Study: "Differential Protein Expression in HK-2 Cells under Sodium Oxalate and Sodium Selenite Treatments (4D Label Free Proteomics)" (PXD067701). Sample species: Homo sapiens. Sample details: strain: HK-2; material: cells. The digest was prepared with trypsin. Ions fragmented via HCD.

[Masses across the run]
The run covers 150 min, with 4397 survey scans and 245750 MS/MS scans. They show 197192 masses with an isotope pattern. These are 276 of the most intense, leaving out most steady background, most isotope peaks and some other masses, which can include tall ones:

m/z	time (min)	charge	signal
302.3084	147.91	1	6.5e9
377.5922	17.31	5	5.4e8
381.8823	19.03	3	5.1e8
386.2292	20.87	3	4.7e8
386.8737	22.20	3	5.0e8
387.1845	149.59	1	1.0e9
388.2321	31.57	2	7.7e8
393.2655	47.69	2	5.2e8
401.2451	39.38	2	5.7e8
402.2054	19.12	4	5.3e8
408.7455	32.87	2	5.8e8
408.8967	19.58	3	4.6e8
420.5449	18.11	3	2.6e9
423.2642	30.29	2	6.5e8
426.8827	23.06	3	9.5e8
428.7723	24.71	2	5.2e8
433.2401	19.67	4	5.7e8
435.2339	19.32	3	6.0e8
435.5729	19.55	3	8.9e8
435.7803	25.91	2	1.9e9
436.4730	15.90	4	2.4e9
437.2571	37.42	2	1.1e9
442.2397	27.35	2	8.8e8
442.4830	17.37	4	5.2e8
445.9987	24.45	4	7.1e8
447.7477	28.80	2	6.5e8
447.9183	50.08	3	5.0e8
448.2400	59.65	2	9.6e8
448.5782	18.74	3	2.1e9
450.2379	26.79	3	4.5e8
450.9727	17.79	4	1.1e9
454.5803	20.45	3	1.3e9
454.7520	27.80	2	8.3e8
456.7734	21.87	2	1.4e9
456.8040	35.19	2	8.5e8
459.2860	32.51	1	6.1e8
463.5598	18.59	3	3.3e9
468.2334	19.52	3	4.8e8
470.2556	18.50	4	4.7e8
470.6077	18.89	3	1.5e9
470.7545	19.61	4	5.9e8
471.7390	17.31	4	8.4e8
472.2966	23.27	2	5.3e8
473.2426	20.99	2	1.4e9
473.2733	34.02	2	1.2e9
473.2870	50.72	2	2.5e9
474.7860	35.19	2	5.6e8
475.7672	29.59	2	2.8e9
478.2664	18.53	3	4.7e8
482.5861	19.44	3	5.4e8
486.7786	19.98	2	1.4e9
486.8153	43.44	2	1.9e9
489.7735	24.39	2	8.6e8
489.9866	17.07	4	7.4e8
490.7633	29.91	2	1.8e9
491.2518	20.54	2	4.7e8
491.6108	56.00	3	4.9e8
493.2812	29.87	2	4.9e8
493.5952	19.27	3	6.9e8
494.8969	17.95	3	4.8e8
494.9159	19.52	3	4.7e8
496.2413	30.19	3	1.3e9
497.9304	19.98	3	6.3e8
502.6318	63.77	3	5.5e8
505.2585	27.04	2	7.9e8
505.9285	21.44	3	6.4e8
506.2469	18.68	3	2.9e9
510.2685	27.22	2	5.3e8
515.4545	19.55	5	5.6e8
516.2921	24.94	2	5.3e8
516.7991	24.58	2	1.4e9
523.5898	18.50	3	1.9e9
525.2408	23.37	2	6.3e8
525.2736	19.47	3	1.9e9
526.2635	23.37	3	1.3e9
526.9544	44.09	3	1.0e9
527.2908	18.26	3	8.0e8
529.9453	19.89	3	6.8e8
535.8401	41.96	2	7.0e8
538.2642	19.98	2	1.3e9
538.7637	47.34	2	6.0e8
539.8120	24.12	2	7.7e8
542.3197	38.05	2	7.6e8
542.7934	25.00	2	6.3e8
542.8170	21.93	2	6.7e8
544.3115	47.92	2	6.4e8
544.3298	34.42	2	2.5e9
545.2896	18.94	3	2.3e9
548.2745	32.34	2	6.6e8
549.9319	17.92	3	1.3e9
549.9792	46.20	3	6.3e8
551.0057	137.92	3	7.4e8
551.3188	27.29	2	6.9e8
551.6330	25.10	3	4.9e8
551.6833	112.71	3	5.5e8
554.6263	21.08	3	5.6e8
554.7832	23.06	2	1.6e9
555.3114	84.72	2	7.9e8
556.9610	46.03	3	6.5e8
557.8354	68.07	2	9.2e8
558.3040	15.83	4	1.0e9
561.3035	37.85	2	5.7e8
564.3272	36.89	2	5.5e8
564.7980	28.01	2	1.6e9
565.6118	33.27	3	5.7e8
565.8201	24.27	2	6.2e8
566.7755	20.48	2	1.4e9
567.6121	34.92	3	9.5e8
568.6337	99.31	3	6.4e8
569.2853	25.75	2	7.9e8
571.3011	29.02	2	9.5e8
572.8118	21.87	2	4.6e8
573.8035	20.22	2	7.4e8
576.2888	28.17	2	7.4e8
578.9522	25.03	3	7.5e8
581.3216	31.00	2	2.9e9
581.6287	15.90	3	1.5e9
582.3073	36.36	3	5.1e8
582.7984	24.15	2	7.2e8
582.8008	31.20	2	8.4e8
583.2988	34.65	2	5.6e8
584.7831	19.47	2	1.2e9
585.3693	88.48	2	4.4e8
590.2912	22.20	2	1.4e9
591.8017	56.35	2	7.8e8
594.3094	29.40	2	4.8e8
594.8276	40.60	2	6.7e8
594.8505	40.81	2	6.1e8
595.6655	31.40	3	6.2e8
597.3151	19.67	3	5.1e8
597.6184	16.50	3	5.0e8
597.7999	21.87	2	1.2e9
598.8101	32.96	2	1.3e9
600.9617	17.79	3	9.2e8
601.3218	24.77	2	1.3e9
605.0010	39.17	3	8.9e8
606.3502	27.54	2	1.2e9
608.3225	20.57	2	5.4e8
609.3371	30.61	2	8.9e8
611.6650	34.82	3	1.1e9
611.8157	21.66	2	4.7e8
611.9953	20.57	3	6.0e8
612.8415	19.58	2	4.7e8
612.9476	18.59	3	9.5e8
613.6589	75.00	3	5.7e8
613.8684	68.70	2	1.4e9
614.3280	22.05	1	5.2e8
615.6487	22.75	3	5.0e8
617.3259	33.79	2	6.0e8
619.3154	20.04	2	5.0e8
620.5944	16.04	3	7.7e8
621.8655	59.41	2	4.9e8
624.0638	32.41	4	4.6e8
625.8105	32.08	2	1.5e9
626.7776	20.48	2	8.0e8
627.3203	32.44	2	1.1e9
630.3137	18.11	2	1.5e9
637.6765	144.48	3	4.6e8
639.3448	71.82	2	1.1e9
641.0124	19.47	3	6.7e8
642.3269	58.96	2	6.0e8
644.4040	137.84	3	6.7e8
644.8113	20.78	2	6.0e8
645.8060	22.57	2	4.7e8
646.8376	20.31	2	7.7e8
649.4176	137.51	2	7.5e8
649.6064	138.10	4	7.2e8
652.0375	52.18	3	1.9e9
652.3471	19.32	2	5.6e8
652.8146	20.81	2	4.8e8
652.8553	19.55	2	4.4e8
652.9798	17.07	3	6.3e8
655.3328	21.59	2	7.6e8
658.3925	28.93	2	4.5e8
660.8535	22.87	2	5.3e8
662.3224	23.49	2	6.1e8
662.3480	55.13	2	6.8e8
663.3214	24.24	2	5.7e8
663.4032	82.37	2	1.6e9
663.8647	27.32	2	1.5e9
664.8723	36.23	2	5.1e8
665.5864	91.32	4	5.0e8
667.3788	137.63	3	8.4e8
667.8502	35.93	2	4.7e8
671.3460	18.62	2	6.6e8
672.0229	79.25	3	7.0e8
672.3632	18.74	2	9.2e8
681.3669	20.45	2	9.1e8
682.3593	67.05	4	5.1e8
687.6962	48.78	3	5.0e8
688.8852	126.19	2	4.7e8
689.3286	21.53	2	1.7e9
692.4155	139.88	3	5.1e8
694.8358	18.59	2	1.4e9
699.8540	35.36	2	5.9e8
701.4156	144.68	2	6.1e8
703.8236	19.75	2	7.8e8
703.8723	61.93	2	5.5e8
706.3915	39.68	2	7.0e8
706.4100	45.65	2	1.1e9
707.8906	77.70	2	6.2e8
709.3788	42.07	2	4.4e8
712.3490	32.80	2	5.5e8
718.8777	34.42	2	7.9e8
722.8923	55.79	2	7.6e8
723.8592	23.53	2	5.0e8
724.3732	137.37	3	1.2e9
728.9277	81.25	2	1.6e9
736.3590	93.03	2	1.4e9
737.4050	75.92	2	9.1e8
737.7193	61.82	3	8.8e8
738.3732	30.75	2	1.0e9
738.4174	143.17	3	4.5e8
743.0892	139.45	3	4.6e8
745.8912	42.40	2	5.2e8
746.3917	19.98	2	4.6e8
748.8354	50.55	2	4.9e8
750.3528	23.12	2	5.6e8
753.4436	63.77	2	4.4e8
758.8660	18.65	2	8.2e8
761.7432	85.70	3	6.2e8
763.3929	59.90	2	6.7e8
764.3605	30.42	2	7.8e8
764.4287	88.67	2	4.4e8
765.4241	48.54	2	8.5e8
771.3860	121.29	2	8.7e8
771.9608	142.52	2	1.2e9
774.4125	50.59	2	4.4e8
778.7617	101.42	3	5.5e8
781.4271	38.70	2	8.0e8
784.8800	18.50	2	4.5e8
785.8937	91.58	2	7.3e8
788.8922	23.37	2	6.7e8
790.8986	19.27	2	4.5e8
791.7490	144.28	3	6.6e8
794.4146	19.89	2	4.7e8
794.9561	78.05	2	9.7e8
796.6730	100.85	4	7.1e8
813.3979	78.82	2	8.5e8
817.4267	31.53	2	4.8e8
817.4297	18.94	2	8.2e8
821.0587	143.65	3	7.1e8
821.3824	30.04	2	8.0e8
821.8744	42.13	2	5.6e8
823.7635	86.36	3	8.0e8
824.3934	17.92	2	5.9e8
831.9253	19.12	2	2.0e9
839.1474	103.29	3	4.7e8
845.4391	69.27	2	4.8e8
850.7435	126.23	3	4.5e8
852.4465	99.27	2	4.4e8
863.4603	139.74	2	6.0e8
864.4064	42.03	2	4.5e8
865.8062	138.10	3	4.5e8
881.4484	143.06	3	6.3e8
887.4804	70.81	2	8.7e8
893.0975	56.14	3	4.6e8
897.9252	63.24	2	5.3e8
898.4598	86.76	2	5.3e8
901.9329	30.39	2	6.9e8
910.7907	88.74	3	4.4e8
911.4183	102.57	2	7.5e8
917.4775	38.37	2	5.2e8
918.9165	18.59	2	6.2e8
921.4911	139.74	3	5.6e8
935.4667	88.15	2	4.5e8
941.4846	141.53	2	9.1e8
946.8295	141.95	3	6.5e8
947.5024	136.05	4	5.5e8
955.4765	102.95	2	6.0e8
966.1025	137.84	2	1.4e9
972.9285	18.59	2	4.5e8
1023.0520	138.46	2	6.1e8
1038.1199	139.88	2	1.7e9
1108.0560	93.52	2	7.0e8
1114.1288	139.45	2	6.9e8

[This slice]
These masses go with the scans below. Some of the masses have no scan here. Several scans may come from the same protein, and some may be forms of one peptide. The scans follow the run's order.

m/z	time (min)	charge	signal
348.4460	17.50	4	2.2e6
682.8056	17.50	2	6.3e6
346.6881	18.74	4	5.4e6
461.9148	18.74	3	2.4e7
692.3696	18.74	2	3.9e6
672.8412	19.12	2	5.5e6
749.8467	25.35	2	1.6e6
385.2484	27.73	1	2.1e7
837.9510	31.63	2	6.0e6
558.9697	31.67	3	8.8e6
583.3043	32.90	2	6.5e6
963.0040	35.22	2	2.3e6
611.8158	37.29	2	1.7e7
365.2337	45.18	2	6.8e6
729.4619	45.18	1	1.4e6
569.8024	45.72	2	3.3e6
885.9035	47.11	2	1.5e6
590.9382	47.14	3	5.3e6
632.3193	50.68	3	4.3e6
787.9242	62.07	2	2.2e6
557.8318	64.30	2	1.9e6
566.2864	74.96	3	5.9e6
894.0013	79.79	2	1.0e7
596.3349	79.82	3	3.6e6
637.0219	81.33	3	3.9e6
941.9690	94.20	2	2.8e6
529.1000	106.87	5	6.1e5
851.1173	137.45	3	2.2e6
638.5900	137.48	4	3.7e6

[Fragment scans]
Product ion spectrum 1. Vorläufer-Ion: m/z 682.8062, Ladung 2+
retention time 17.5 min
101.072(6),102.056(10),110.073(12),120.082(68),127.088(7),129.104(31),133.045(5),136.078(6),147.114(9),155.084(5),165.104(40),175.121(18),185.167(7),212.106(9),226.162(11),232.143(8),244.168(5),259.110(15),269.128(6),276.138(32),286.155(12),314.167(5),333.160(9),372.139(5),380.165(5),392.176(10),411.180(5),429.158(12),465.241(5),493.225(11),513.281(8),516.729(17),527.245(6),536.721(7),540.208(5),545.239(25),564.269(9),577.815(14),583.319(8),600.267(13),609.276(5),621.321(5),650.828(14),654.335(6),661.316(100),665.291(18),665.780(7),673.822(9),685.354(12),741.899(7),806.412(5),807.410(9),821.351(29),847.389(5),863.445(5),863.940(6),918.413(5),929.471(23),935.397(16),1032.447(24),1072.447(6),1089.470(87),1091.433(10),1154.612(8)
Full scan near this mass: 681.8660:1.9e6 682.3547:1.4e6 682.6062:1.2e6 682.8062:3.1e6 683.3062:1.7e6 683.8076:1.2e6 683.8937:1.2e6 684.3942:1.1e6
Putative peptide: FQGPNC(cam)PATC(cam)GR
Probability: 99%
Annotation: 101.07 -> imm(Q), 120.08 -> imm(F), 127.09 -> GP-CO internal, 133.05 -> imm(C(cam)), 155.08 -> GP internal, 175.12 -> y_1+, 212.11 -> PN internal, 232.14 -> y_2+, 259.11 -> b_2-NH3+, 269.13 -> GPN internal, 276.14 -> b_2+, 333.16 -> b_3+, 372.14 -> PNC(cam) internal, 392.18 -> y_3+, 411.18 -> y_7++, 429.16 -> GPNC(cam) internal, 493.23 -> y_4+, 516.73 -> y_9++, 536.72 -> y_10-NH3++, 545.24 -> y_10++, 564.27 -> y_5+, 600.27 -> y_11-H2O++, 661.32 -> y_6+, 821.35 -> y_7+, 935.40 -> y_8+, 1032.45 -> y_9+, 1072.45 -> y_10-NH3+, 1089.47 -> y_10+

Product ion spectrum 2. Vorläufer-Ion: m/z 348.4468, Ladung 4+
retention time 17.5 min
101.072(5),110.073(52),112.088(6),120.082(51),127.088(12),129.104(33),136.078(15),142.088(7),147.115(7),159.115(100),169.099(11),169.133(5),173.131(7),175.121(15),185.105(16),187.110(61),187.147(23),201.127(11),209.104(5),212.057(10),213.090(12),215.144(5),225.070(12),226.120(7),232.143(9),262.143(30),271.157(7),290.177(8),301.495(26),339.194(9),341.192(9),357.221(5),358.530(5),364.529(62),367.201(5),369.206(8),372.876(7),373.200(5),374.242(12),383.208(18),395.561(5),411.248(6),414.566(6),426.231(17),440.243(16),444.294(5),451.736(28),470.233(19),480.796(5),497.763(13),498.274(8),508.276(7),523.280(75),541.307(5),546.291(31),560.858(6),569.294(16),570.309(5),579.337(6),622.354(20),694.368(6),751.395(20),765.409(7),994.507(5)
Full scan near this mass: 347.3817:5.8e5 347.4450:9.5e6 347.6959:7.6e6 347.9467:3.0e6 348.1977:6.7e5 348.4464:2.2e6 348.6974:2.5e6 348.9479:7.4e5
Putative peptide: LSVPDKEVPGHGR
Probability: 99%
Annotation: 110.07 -> imm(H), 112.09 -> imm(R-NH3), 173.13 -> a_2+, 175.12 -> y_1+, 185.11 -> y_3++, 201.13 -> b_2+, 232.14 -> y_2+, 262.14 -> y_5++, 364.53 -> y_10+++, 369.21 -> y_3+, 426.23 -> b_8-NH3++, 440.24 -> y_8++, 470.23 -> PDKE internal, 497.76 -> y_9++, 523.28 -> y_5+, 546.29 -> y_10++, 622.35 -> b_6-H2O+, 751.40 -> y_7+, 994.51 -> y_9+

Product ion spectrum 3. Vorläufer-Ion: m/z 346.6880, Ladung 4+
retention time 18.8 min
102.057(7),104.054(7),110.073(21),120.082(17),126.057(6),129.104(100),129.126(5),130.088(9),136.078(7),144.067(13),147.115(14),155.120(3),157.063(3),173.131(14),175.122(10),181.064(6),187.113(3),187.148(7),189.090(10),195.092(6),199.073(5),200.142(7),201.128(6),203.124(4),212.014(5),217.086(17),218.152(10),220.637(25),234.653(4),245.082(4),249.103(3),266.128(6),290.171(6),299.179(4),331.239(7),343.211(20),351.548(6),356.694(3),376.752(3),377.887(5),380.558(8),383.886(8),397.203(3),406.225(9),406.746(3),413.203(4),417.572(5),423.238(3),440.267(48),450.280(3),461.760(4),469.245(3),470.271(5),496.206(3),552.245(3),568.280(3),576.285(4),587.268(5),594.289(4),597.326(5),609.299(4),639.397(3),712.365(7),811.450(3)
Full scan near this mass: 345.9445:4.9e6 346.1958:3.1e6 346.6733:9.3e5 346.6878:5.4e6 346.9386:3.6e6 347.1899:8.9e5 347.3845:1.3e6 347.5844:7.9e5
Putative peptide: DESLKVDEHLAK
Probability: 99%
Annotation: 102.06 -> imm(E), 110.07 -> imm(H), 129.10 -> y_1-H2O+, 130.09 -> y_1-NH3+, 147.12 -> y_1+, 200.14 -> y_2-H2O+, 201.13 -> y_2-NH3+, 217.09 -> a_2+, 218.15 -> y_2+, 234.65 -> y_4++, 245.08 -> b_2+, 290.17 -> y_5-H2O++, 299.18 -> y_5++, 331.24 -> y_3+, 351.55 -> y_9+++, 356.69 -> y_6++, 380.56 -> y_10+++, 406.23 -> y_7++, 413.20 -> b_11+++, 461.76 -> y_8-NH3++, 470.27 -> y_8++, 597.33 -> y_5+, 712.37 -> y_6+, 811.45 -> y_7+

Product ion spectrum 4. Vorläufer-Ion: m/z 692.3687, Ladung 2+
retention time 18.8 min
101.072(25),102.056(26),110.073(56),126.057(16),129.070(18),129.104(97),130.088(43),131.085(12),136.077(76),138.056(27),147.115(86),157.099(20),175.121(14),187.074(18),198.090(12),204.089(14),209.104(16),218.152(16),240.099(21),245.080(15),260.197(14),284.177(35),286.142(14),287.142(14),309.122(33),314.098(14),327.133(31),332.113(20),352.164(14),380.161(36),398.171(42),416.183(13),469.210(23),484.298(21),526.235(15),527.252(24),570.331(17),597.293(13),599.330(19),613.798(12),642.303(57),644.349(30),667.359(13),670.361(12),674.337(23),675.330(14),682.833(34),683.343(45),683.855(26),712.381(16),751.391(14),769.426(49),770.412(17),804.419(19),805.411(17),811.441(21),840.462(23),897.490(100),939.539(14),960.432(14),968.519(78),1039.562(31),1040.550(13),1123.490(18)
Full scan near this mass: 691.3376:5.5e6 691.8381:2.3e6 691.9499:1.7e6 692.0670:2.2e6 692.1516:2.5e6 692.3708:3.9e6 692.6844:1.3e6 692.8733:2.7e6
Same neutral mass as scan 3, at another charge and at about the same time. Shared peaks include that scan's b_2+, y_1+, y_2+ and y_7+.
Putative peptide: DESLKVDEHLAK
Probability: 99%
Annotation: 102.06 -> imm(E), 110.07 -> imm(H), 129.10 -> y_1-H2O+, 130.09 -> y_1-NH3+, 147.12 -> y_1+, 218.15 -> y_2+, 245.08 -> b_2+, 332.11 -> b_3+, 527.25 -> b_9++, 570.33 -> y_10++, 683.86 -> precursor-NH3++, 811.44 -> y_7+, 939.54 -> y_8+

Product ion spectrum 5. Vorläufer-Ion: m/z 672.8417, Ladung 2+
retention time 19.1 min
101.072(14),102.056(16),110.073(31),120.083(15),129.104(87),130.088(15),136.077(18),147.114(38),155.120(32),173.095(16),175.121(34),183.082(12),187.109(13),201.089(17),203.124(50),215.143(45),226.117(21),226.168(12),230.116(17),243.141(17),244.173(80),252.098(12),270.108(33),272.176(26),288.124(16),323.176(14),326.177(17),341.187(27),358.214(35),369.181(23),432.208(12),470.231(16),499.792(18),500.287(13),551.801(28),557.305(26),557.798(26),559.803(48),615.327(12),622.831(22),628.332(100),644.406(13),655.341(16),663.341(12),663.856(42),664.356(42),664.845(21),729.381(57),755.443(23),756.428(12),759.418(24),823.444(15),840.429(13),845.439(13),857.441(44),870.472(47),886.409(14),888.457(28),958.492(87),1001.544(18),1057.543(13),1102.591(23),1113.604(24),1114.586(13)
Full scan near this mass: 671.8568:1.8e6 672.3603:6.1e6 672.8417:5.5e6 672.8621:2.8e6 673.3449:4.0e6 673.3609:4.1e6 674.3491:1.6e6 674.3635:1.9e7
Putative peptide: EASVTQTPVC(cam)PR
Probability: 99%
Annotation: 101.07 -> imm(Q), 102.06 -> a_1+, 173.10 -> a_2+, 175.12 -> y_1+, 183.08 -> b_2-H2O+, 201.09 -> b_2+, 270.11 -> b_3-H2O+, 272.18 -> y_2+, 288.12 -> b_3+, 369.18 -> b_4-H2O+, 432.21 -> y_3+, 470.23 -> b_5-H2O+, 628.33 -> y_5+, 729.38 -> y_6+, 857.44 -> y_7+, 958.49 -> y_8+

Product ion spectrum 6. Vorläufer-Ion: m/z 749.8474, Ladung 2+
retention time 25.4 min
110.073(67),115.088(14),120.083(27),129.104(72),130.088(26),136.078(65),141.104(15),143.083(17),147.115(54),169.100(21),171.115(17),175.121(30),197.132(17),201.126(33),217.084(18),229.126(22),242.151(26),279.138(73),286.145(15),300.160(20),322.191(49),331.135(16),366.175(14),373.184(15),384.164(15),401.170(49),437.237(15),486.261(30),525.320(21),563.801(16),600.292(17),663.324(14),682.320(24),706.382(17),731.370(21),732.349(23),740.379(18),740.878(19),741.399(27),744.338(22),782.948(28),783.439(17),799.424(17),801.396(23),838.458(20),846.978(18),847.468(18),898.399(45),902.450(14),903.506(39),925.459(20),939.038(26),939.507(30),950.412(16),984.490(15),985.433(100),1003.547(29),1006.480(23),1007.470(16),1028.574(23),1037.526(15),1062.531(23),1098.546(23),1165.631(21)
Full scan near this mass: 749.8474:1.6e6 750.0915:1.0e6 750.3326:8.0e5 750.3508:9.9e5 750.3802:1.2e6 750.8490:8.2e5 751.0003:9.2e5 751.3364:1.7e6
Putative peptide: LGDDISSETSGDFR
Probability: 99%
Annotation: 120.08 -> imm(F), 171.12 -> b_2+, 175.12 -> y_1+, 286.15 -> b_3+, 322.19 -> y_2+, 401.17 -> b_4+, 682.32 -> y_6+, 898.40 -> y_8+, 985.43 -> y_9+

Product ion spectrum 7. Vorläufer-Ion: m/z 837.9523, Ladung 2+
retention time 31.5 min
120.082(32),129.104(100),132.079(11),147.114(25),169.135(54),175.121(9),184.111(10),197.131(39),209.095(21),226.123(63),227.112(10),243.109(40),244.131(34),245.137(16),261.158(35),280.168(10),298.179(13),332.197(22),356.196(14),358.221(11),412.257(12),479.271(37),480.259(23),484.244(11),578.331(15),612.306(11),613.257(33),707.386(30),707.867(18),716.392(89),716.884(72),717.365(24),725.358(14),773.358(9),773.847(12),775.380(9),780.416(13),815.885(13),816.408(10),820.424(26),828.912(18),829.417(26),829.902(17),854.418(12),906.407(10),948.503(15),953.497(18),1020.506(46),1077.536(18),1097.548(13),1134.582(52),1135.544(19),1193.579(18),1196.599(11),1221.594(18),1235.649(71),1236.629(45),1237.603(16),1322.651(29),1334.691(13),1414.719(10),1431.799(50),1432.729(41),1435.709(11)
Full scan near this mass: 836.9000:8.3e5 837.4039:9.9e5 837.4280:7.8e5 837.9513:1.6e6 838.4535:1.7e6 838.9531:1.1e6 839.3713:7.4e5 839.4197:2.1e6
Putative peptide: DKPVTGEQIEVFANK
Probability: 99%
Annotation: 120.08 -> imm(F), 129.10 -> y_1-H2O+, 147.11 -> y_1+, 226.12 -> b_2-H2O+, 244.13 -> b_2+, 261.16 -> y_2+, 280.17 -> PVT-H2O internal, 298.18 -> PVT internal, 332.20 -> y_3+, 484.24 -> PVTGE internal, 578.33 -> y_5+, 707.39 -> y_6+, 707.87 -> b_13++, 780.42 -> y_14++, 829.42 -> precursor-NH3++, 948.50 -> y_8+, 1077.54 -> y_9+, 1097.55 -> b_10+, 1134.58 -> y_10+, 1196.60 -> b_11+, 1235.65 -> y_11+, 1334.69 -> y_12+, 1414.72 -> b_13+

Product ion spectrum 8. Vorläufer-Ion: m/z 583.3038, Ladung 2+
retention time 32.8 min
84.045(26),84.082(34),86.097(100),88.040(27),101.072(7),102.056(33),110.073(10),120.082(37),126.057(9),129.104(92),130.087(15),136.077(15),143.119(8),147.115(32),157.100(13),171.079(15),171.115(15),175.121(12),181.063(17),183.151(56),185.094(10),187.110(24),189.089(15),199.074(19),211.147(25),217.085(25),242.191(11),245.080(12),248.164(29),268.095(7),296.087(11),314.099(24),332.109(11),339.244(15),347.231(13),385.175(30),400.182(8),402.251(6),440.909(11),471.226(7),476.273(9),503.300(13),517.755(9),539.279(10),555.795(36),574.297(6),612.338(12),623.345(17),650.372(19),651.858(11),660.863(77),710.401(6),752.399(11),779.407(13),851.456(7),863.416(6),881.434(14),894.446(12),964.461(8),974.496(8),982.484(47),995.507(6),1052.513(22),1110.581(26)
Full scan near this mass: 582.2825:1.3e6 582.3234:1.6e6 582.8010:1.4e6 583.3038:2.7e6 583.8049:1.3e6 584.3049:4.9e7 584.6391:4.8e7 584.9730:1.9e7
Putative peptide: IGTDEFTLNR
Probability: 99%
Annotation: 84.05 -> imm(E-H2O), 86.10 -> imm(L/I), 88.04 -> imm(D), 102.06 -> imm(E), 120.08 -> imm(F), 143.12 -> a_2+, 171.12 -> b_2+, 175.12 -> y_1+, 402.25 -> y_3+, 503.30 -> y_4+, 517.76 -> y_9-H2O++, 574.30 -> precursor-H2O++, 650.37 -> y_5+, 894.45 -> y_7+, 1052.51 -> y_9+

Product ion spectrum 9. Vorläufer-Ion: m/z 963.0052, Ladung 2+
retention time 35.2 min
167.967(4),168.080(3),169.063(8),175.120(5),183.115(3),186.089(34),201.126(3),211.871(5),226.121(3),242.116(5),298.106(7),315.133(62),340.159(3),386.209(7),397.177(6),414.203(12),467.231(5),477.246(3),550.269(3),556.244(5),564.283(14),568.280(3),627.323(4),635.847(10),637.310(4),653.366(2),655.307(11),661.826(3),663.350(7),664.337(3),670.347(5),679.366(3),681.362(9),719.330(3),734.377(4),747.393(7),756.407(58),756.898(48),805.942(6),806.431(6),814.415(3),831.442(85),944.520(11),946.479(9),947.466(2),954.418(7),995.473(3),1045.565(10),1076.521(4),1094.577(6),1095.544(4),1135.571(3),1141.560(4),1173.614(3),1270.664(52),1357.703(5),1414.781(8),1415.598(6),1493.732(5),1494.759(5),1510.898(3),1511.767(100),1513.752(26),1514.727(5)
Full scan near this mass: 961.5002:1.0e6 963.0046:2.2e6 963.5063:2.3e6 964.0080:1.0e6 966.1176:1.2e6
Putative peptide: GQEVPGSPQTLPGISSSQR
Probability: 99%
Annotation: 168.08 -> b_2-H2O+, 169.06 -> b_2-NH3+, 175.12 -> y_1+, 183.12 -> IS-H2O internal, 186.09 -> b_2+, 201.13 -> IS internal, 226.12 -> PQ internal, 242.12 -> PGS internal, 298.11 -> b_3-NH3+, 315.13 -> b_3+, 386.21 -> a_4+, 397.18 -> b_4-NH3+, 414.20 -> b_4+, 467.23 -> PGSPQ internal, 477.25 -> y_4+, 550.27 -> b_6-H2O+, 564.28 -> y_5+, 568.28 -> b_6+, 627.32 -> y_12-NH3++, 635.85 -> y_12++, 637.31 -> b_7-H2O+, 655.31 -> b_7+, 670.35 -> y_13-H2O++, 679.37 -> y_13++, 734.38 -> y_7+, 747.39 -> y_15-H2O++, 756.41 -> y_15++, 805.94 -> y_16++, 814.42 -> y_8-NH3+, 831.44 -> y_8+, 944.52 -> y_9+, 1045.57 -> y_10+, 1076.52 -> b_11-H2O+, 1094.58 -> b_11+, 1173.61 -> y_11+, 1270.66 -> y_12+, 1357.70 -> y_13+, 1494.76 -> y_15-NH3+, 1511.77 -> y_15+

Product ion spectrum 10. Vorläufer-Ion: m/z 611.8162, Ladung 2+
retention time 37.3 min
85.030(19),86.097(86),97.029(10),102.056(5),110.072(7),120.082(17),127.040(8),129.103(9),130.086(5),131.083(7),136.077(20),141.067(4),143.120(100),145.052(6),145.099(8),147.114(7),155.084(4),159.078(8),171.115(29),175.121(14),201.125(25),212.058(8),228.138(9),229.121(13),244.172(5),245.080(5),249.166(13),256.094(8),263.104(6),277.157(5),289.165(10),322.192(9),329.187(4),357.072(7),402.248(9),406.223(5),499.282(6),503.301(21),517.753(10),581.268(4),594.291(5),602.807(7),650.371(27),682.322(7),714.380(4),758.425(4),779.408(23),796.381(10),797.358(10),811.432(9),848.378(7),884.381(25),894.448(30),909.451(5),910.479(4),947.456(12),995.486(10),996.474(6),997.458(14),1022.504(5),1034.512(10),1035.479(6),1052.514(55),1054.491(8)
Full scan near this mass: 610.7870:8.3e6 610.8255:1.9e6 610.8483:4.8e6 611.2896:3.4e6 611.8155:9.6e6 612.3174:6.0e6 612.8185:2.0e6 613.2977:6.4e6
Relative to scan 8, the neutral mass is about 57.02 Da heavier. Recurring here: that scan's y_1+, y_3+, y_4+, y_5+, y_7+ and y_9+. Shifted by that mass: scan 8's b_2+ to 228.14 (b_3+ here).
Putative peptide: GIGTDEFTLNR
Probability: 99%
Annotation: 86.10 -> imm(L/I), 102.06 -> imm(E), 120.08 -> imm(F), 131.08 -> GT-CO internal, 141.07 -> GT-H2O internal, 143.12 -> a_2+, 159.08 -> GT internal, 171.12 -> b_2+, 175.12 -> y_1+, 228.14 -> b_3+, 245.08 -> DE internal, 289.17 -> y_2+, 329.19 -> b_4+, 402.25 -> y_3+, 503.30 -> y_4+, 517.75 -> y_9-H2O++, 602.81 -> precursor-H2O++, 650.37 -> y_5+, 779.41 -> y_6+, 894.45 -> y_7+, 995.49 -> y_8+, 1034.51 -> y_9-H2O+, 1035.48 -> y_9-NH3+, 1052.51 -> y_9+

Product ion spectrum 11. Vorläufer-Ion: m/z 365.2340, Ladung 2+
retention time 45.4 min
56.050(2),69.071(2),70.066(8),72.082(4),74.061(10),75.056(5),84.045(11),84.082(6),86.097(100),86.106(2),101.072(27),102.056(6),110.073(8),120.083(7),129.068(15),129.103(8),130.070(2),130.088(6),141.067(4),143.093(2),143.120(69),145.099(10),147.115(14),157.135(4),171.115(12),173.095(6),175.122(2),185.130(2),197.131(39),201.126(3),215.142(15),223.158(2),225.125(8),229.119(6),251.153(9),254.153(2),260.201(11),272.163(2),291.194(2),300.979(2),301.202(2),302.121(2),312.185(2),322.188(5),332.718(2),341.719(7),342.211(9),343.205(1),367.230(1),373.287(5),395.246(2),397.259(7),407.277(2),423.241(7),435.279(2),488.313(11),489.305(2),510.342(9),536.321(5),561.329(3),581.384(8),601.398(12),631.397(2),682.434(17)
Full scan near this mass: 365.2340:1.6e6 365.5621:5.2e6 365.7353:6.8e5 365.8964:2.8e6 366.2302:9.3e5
Putative peptide: GALDLLK
Probability: 98%
Annotation: 84.08 -> imm(K-NH3), 86.10 -> imm(L/I), 101.07 -> a_2+, 129.07 -> b_2+, 129.10 -> y_1-H2O+, 130.07 -> b_2+ isotope, 130.09 -> y_1-NH3+, 147.12 -> y_1+, 260.20 -> y_2+, 301.20 -> y_5++, 373.29 -> y_3+, 488.31 -> y_4+, 601.40 -> y_5+

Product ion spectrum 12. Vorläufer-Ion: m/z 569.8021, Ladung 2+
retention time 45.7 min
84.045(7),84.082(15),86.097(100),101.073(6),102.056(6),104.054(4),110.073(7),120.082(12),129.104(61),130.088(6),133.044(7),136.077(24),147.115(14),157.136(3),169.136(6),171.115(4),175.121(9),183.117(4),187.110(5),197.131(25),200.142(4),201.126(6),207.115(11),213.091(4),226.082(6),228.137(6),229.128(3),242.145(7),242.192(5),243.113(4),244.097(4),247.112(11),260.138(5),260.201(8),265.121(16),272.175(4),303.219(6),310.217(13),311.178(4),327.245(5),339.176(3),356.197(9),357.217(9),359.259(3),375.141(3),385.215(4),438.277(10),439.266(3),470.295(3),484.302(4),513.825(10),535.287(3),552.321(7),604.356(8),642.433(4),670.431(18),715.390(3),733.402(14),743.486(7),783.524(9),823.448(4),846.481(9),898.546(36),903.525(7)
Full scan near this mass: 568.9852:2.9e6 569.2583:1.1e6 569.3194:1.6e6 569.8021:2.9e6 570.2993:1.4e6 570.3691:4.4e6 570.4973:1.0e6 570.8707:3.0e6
Putative peptide: EYLENMVIK
Probability: 95%
Annotation: 84.05 -> imm(E-H2O), 84.08 -> imm(K-NH3), 86.10 -> imm(L/I), 102.06 -> a_1+, 104.05 -> imm(M), 129.10 -> y_1-H2O+, 130.09 -> y_1-NH3+, 136.08 -> imm(Y), 147.12 -> y_1+, 260.20 -> y_2+, 265.12 -> a_2+, 604.36 -> y_5+, 715.39 -> y_6-H2O+, 733.40 -> y_6+, 846.48 -> y_7+

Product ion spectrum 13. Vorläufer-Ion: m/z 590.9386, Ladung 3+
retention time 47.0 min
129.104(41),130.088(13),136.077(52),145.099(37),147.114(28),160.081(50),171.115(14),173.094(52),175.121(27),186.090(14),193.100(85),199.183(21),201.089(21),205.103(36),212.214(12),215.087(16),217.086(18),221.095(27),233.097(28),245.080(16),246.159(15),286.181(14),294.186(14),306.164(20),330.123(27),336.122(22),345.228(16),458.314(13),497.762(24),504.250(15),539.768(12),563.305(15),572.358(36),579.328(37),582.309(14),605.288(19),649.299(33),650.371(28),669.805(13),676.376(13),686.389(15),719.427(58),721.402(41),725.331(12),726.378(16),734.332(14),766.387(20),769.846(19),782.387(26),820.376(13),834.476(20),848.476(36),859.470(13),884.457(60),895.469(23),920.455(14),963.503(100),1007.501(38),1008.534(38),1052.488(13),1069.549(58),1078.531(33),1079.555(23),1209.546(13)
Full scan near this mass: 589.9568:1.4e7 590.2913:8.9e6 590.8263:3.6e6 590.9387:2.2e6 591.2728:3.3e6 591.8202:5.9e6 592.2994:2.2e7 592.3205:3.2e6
Putative peptide: MTAEEMASDELKEMR
Probability: 99%
Annotation: 175.12 -> y_1+, 205.10 -> a_2+, 215.09 -> b_2-H2O+, 233.10 -> b_2+, 306.16 -> y_2+, 504.25 -> y_8++, 539.77 -> y_9++, 563.31 -> y_4+, 605.29 -> y_10++, 669.81 -> y_11++, 676.38 -> y_5+, 725.33 -> y_12-H2O++, 734.33 -> y_12++, 769.85 -> y_13++, 820.38 -> y_14++, 920.46 -> y_7+, 1007.50 -> y_8+, 1078.53 -> y_9+, 1209.55 -> y_10+

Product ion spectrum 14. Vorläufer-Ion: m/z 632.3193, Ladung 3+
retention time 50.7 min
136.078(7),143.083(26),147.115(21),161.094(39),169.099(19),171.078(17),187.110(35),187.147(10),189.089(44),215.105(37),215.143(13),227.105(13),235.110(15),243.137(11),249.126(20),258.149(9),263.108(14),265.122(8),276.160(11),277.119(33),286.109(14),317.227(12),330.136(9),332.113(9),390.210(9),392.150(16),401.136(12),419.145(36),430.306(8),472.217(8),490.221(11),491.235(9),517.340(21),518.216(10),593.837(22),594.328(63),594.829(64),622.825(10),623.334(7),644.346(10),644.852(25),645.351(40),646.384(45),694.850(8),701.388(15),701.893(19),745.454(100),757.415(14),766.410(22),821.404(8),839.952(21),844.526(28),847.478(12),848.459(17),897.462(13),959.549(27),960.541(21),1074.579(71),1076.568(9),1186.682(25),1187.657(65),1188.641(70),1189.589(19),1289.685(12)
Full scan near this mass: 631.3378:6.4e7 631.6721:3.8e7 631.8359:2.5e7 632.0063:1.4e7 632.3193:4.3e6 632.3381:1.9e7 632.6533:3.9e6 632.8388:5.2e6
Putative peptide: FSHDSTLVATGDM(ox)SGLLK
Probability: 35%
Annotation: 147.12 -> y_1+, 187.15 -> y_3++, 235.11 -> b_2+, 390.21 -> y_7++, 430.31 -> y_4+, 517.34 -> y_5+

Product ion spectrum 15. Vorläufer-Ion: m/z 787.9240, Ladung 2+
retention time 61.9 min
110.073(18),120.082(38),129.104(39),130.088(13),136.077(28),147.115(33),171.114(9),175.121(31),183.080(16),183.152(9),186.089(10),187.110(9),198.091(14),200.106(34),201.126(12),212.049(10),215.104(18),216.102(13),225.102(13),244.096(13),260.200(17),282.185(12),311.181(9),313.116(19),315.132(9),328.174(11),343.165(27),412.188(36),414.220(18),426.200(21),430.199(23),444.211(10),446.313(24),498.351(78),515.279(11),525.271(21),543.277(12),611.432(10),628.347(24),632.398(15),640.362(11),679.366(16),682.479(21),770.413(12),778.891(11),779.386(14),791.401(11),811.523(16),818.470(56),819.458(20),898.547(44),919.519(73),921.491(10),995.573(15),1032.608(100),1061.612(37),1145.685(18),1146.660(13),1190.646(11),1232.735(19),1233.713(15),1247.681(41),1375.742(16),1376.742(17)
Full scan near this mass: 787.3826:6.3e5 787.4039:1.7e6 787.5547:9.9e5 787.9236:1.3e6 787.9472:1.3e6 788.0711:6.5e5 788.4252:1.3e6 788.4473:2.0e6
Putative peptide: AQQGEYSEAIPILR
Probability: 99%
Annotation: 136.08 -> imm(Y), 175.12 -> y_1+, 183.08 -> b_2-NH3+, 200.11 -> b_2+, 282.19 -> AIP internal, 315.13 -> QGE internal, 498.35 -> y_4+, 611.43 -> y_5+, 679.37 -> y_12-H2O++, 898.55 -> y_8+, 1061.61 -> y_9+, 1247.68 -> y_11+, 1375.74 -> y_12+, 1376.74 -> y_12+ isotope

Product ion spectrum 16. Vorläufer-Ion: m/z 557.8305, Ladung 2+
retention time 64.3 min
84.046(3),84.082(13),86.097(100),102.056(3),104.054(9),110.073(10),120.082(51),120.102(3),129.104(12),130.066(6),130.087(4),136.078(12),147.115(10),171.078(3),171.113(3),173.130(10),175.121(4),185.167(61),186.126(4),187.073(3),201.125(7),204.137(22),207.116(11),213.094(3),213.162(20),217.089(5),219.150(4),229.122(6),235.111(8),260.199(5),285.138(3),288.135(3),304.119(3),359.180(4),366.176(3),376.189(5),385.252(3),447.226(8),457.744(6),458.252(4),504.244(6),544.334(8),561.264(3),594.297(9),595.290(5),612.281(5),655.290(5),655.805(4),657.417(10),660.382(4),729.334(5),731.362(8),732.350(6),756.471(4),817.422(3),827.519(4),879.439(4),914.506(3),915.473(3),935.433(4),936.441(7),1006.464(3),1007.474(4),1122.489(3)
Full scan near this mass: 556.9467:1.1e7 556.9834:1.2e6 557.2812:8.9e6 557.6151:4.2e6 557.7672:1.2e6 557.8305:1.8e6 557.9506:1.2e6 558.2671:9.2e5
Putative peptide: VGMAVLGQLAR
Probability: 25%
Annotation: 84.05 -> imm(Q-NH3), 86.10 -> imm(L/I), 104.05 -> imm(M), 129.10 -> a_2+, 175.12 -> y_1+, 288.14 -> b_3+, 359.18 -> b_4+, 458.25 -> b_5+, 544.33 -> y_5+, 657.42 -> y_6+, 756.47 -> y_7+, 827.52 -> y_8+

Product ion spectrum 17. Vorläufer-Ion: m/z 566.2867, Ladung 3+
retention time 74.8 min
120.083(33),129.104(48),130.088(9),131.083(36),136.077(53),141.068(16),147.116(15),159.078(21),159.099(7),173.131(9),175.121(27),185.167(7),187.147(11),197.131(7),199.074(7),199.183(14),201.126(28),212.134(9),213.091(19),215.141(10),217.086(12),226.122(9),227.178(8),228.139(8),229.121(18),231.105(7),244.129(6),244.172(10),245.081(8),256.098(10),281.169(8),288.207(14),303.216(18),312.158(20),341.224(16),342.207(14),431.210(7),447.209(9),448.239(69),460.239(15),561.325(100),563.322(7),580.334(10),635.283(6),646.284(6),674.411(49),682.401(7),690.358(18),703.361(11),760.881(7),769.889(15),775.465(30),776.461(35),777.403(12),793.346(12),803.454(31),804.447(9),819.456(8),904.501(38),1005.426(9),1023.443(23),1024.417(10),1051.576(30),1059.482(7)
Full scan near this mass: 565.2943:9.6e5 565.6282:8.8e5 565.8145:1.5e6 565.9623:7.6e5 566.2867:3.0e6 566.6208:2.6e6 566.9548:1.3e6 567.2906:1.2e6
Putative peptide: GTDEDKFTEILC(cam)LR
Probability: 99%
Annotation: 120.08 -> imm(F), 131.08 -> a_2+, 141.07 -> b_2-H2O+, 159.08 -> b_2+, 175.12 -> y_1+, 199.07 -> TD-H2O internal, 199.18 -> IL-CO internal, 217.09 -> TD internal, 227.18 -> IL internal, 245.08 -> DE internal, 256.10 -> b_3-H2O+, 281.17 -> y_4++, 288.21 -> y_2+, 431.21 -> y_3-NH3+, 448.24 -> y_3+, 561.33 -> y_4+, 674.41 -> y_5+, 760.88 -> y_12-H2O++, 769.89 -> y_12++, 793.35 -> b_7+, 803.45 -> y_6+, 904.50 -> y_7+, 1005.43 -> b_9-H2O+, 1023.44 -> b_9+, 1051.58 -> y_8+

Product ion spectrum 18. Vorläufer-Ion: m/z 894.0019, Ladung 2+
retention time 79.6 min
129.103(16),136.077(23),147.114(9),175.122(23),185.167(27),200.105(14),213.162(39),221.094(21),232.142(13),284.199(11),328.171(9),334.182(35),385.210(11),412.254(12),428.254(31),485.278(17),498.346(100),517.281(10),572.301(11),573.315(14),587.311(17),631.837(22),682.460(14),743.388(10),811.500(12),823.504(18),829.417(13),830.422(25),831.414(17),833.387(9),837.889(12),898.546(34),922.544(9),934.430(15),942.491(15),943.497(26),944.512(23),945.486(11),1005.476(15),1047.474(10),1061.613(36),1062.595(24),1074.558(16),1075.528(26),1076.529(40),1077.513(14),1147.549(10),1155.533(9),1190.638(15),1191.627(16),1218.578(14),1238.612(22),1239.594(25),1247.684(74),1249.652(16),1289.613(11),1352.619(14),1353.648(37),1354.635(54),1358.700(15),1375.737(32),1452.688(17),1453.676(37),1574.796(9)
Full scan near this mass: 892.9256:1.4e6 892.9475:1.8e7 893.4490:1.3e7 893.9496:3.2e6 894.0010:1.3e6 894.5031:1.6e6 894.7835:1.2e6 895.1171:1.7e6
Relative to scan 15, this peptide measures about 212.16 Da heavier. The peaks in common include scan 15's y_1+, y_4+, y_8+, y_9+, y_11+ and y_12+. Shifted by that mass: scan 15's b_2+ to 412.25 (b_4+ here).
Putative peptide: VLAQQGEYSEAIPILR
Probability: 99%
Annotation: 136.08 -> imm(Y), 175.12 -> y_1+, 185.17 -> a_2+, 213.16 -> b_2+, 284.20 -> b_3+, 412.25 -> b_4+, 498.35 -> y_4+, 587.31 -> y_10-NH3++, 682.46 -> y_6+, 743.39 -> y_13-H2O++, 811.50 -> y_7+, 898.55 -> y_8+, 1061.61 -> y_9+, 1190.64 -> y_10+, 1247.68 -> y_11+, 1289.61 -> b_12+, 1358.70 -> y_12-NH3+, 1375.74 -> y_12+, 1574.80 -> y_14+

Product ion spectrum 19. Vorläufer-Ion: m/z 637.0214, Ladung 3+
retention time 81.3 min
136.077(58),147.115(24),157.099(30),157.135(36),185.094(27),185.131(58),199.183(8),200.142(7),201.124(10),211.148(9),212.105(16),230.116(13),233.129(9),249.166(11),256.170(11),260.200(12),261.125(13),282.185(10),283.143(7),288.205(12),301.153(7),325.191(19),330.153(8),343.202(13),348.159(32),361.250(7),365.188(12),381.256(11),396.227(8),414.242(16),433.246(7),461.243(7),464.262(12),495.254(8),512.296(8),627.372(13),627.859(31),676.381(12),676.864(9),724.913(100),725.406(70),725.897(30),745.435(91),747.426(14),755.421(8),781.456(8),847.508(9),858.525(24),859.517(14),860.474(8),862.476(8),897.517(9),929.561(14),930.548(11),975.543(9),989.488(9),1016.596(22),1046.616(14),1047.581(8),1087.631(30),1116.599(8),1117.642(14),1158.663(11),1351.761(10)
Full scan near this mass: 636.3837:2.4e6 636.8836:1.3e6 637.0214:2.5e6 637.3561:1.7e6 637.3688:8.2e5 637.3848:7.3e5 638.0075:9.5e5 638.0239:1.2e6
Putative peptide: SPYIPPHAALC(cam)LEVTLK
Probability: 99%
Annotation: 136.08 -> imm(Y), 147.12 -> y_1+, 157.10 -> a_2+, 185.09 -> b_2+, 256.17 -> AAL internal, 260.20 -> y_2+, 330.15 -> b_3-H2O+, 348.16 -> b_3+, 361.25 -> y_3+, 461.24 -> b_4+, 627.86 -> y_11++, 676.38 -> y_12++, 724.91 -> y_13++, 781.46 -> y_14++, 862.48 -> y_7+, 1046.62 -> y_9+, 1047.58 -> b_10+, 1117.64 -> y_10+, 1351.76 -> y_12+

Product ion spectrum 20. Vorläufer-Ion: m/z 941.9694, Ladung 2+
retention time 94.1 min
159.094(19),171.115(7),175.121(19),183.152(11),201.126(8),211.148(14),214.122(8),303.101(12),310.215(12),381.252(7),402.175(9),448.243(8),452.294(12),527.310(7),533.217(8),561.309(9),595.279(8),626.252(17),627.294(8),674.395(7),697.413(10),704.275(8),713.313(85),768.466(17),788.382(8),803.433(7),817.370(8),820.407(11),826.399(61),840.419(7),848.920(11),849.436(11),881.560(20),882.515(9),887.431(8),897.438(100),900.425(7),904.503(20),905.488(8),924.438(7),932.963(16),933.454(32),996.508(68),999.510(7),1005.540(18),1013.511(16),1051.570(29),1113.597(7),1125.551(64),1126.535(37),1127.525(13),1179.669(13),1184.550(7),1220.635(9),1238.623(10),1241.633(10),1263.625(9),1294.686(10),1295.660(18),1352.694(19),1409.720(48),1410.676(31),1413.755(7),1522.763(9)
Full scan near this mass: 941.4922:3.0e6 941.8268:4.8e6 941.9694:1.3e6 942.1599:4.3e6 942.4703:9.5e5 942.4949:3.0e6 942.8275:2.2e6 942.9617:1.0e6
Compared with scan 17, this peptide measures about 186.09 Da heavier. Recurring here: that scan's y_1+, y_3+, y_5+, y_7+ and y_8+.
Putative peptide: WGTDEDKFTEILC(cam)LR
Probability: 98%
Annotation: 159.09 -> imm(W), 175.12 -> y_1+, 448.24 -> y_3+, 561.31 -> y_4+, 674.40 -> y_5+, 803.43 -> y_6+, 820.41 -> y_13++, 840.42 -> y_14-NH3++, 848.92 -> y_14++, 904.50 -> y_7+, 932.96 -> precursor-H2O++, 933.45 -> precursor-NH3++, 1051.57 -> y_8+, 1179.67 -> y_9+, 1294.69 -> y_10+

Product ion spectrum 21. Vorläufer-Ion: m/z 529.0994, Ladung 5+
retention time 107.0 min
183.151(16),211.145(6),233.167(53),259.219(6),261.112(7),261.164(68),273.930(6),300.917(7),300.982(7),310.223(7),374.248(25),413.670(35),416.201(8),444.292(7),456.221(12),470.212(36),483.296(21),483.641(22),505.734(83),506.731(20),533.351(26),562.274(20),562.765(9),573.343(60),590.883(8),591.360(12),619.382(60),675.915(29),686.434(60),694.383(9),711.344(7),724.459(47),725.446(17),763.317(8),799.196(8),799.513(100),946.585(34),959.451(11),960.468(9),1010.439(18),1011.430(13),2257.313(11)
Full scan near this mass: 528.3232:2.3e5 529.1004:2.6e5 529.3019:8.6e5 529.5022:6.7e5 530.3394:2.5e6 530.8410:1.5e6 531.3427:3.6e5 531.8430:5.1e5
Putative peptide: DRHC(cam)AADLALAPLGDAQLVLLRPR
Probability: 90%
Annotation: 413.67 -> b_7++, 470.21 -> b_8++, 483.30 -> y_13+++, 505.73 -> b_9++, 533.35 -> y_9++, 562.27 -> b_10++, 619.38 -> y_11++, 675.92 -> y_12++, 724.46 -> y_13++, 1010.44 -> b_9+

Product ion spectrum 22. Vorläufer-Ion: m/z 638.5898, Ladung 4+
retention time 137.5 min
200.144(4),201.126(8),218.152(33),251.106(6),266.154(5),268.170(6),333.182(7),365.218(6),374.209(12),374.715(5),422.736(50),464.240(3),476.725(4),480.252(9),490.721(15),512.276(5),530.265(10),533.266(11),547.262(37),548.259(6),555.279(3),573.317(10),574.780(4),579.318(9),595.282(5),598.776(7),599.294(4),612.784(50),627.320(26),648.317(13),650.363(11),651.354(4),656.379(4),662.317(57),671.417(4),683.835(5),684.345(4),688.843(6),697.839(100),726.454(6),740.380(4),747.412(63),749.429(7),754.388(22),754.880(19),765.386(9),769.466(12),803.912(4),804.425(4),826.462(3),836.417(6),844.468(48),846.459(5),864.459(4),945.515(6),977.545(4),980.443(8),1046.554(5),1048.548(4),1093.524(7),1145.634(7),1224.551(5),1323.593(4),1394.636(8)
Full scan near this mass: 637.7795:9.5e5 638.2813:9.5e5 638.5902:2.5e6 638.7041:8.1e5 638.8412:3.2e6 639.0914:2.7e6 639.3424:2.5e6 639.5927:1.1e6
Putative peptide: GDLSGHFEHLMVALVTPPAVFDAK
Probability: 99%
Annotation: 200.14 -> y_2-H2O+, 201.13 -> y_2-NH3+, 218.15 -> y_2+, 266.15 -> PPA internal, 268.17 -> PAV internal, 333.18 -> y_3+, 374.21 -> y_7++, 422.74 -> y_8++, 480.25 -> y_4+, 490.72 -> b_9++, 530.27 -> PAVFD internal, 547.26 -> b_10++, 579.32 -> y_5+, 612.78 -> b_11++, 627.32 -> PPAVFD internal, 650.36 -> y_6+, 662.32 -> b_12++, 688.84 -> b_13-H2O++, 697.84 -> b_13++, 740.38 -> b_21+++, 747.41 -> y_7+, 754.39 -> b_14++, 803.91 -> b_15++, 826.46 -> y_8-H2O+, 844.47 -> y_8+, 846.46 -> y_16-NH3++, 945.52 -> y_9+, 980.44 -> b_9+, 1093.52 -> b_10+, 1224.55 -> b_11+

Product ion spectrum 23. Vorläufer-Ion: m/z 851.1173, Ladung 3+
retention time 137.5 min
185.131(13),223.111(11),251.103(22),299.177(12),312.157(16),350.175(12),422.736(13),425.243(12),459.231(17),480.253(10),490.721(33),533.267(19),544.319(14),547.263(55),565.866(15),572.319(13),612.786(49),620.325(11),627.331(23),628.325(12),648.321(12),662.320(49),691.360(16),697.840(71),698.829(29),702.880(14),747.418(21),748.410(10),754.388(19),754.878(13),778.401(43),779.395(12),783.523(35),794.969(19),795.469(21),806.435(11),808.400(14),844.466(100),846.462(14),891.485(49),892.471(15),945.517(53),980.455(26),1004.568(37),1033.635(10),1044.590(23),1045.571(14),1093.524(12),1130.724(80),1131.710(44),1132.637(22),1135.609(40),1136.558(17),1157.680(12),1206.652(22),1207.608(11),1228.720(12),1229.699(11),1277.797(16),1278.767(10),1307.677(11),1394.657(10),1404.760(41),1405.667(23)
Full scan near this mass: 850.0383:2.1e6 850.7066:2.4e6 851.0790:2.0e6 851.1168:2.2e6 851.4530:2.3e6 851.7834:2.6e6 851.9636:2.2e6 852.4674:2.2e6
The same neutral mass as scan 22, at another charge and at about the same time. Shared peaks include that scan's b_12++, b_13++, b_14++, y_4+, y_7+, y_8+, y_8++ and y_9+.
Putative peptide: GDLSGHFEHLMVALVTPPAVFDAK
Probability: 90%
Annotation: 422.74 -> y_8++, 480.25 -> y_4+, 490.72 -> b_9++, 547.26 -> b_10++, 612.79 -> b_11++, 662.32 -> b_12++, 697.84 -> b_13++, 747.42 -> y_7+, 754.39 -> b_14++, 844.47 -> y_8+, 945.52 -> y_9+, 1044.59 -> y_10+, 1093.52 -> b_10+, 1157.68 -> y_11+, 1228.72 -> y_12+, 1394.66 -> b_13+

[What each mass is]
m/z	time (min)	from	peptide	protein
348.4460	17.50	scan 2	LSVPDKEVPGHGR	HJURP
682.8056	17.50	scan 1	FQGPNC(cam)PATC(cam)GR	AAMP
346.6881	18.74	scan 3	DESLKVDEHLAK	ANXA3
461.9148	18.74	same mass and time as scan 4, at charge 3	DESLKVDEHLAK	ANXA3
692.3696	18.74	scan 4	DESLKVDEHLAK	ANXA3
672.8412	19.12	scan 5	EASVTQTPVC(cam)PR	COL7A1
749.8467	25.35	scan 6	LGDDISSETSGDFR	ANXA3
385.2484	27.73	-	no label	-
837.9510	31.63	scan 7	DKPVTGEQIEVFANK	THOC1
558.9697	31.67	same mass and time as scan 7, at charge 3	DKPVTGEQIEVFANK	THOC1
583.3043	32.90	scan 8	IGTDEFTLNR	ANXA3
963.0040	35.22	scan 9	GQEVPGSPQTLPGISSSQR	COL7A1
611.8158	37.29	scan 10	GIGTDEFTLNR	ANXA3
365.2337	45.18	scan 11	GALDLLK	TCEA1 (or a close relative)
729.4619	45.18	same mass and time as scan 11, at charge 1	GALDLLK	TCEA1 (or a close relative)
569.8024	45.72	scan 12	EYLENMVIK	THOC1
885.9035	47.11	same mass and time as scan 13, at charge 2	MTAEEMASDELKEMR	TCEA1
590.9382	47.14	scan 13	MTAEEMASDELKEMR	TCEA1
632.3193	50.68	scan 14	FSHDSTLVATGDM(ox)SGLLK (only a guess)	AAMP, if the peptide is right
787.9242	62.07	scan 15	AQQGEYSEAIPILR	FKBP8
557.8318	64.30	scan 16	VGMAVLGQLAR (only a guess)	PTRH1, if the peptide is right
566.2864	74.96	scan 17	GTDEDKFTEILC(cam)LR	ANXA3
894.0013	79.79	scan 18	VLAQQGEYSEAIPILR	FKBP8
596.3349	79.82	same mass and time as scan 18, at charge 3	VLAQQGEYSEAIPILR	FKBP8
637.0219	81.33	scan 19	SPYIPPHAALC(cam)LEVTLK	FKBP8
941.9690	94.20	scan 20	WGTDEDKFTEILC(cam)LR	ANXA3
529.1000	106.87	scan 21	DRHC(cam)AADLALAPLGDAQLVLLRPR	PTRH1
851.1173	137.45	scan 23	GDLSGHFEHLMVALVTPPAVFDAK	ANXA3
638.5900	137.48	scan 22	GDLSGHFEHLMVALVTPPAVFDAK	ANXA3

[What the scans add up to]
- Scans 3, 4, 6, 8, 10, 17, 20, 22 and 23: 7 peptides of Annexin A3 (ANXA3, P12429). These scans cover residues 74-97, 140-153, 165-176, 190-204 and 264-274 of its 323 residues.
- Scans 5 and 9: 2 peptides of Collagen alpha-1(VII) chain (COL7A1, Q02388). These scans cover residues 996-1014 and 1039-1050 of its 2944 residues.
- Scans 7 and 12: 2 peptides of THO complex subunit 1 (THOC1, Q96FV9). These scans cover residues 520-528 and 566-580 of its 657 residues.
- Scans 11 and 13: 2 peptides of Transcription elongation factor A protein 1 (TCEA1, P23193). These scans cover residues 23-29 and 223-237 of its 301 residues. 1 of the peptides could also come from a close relative.
- Scans 15, 18 and 19: 3 peptides of Peptidyl-prolyl cis-trans isomerase FKBP8 (FKBP8, Q14318). These scans cover residues 185-201 and 315-330 of its 412 residues.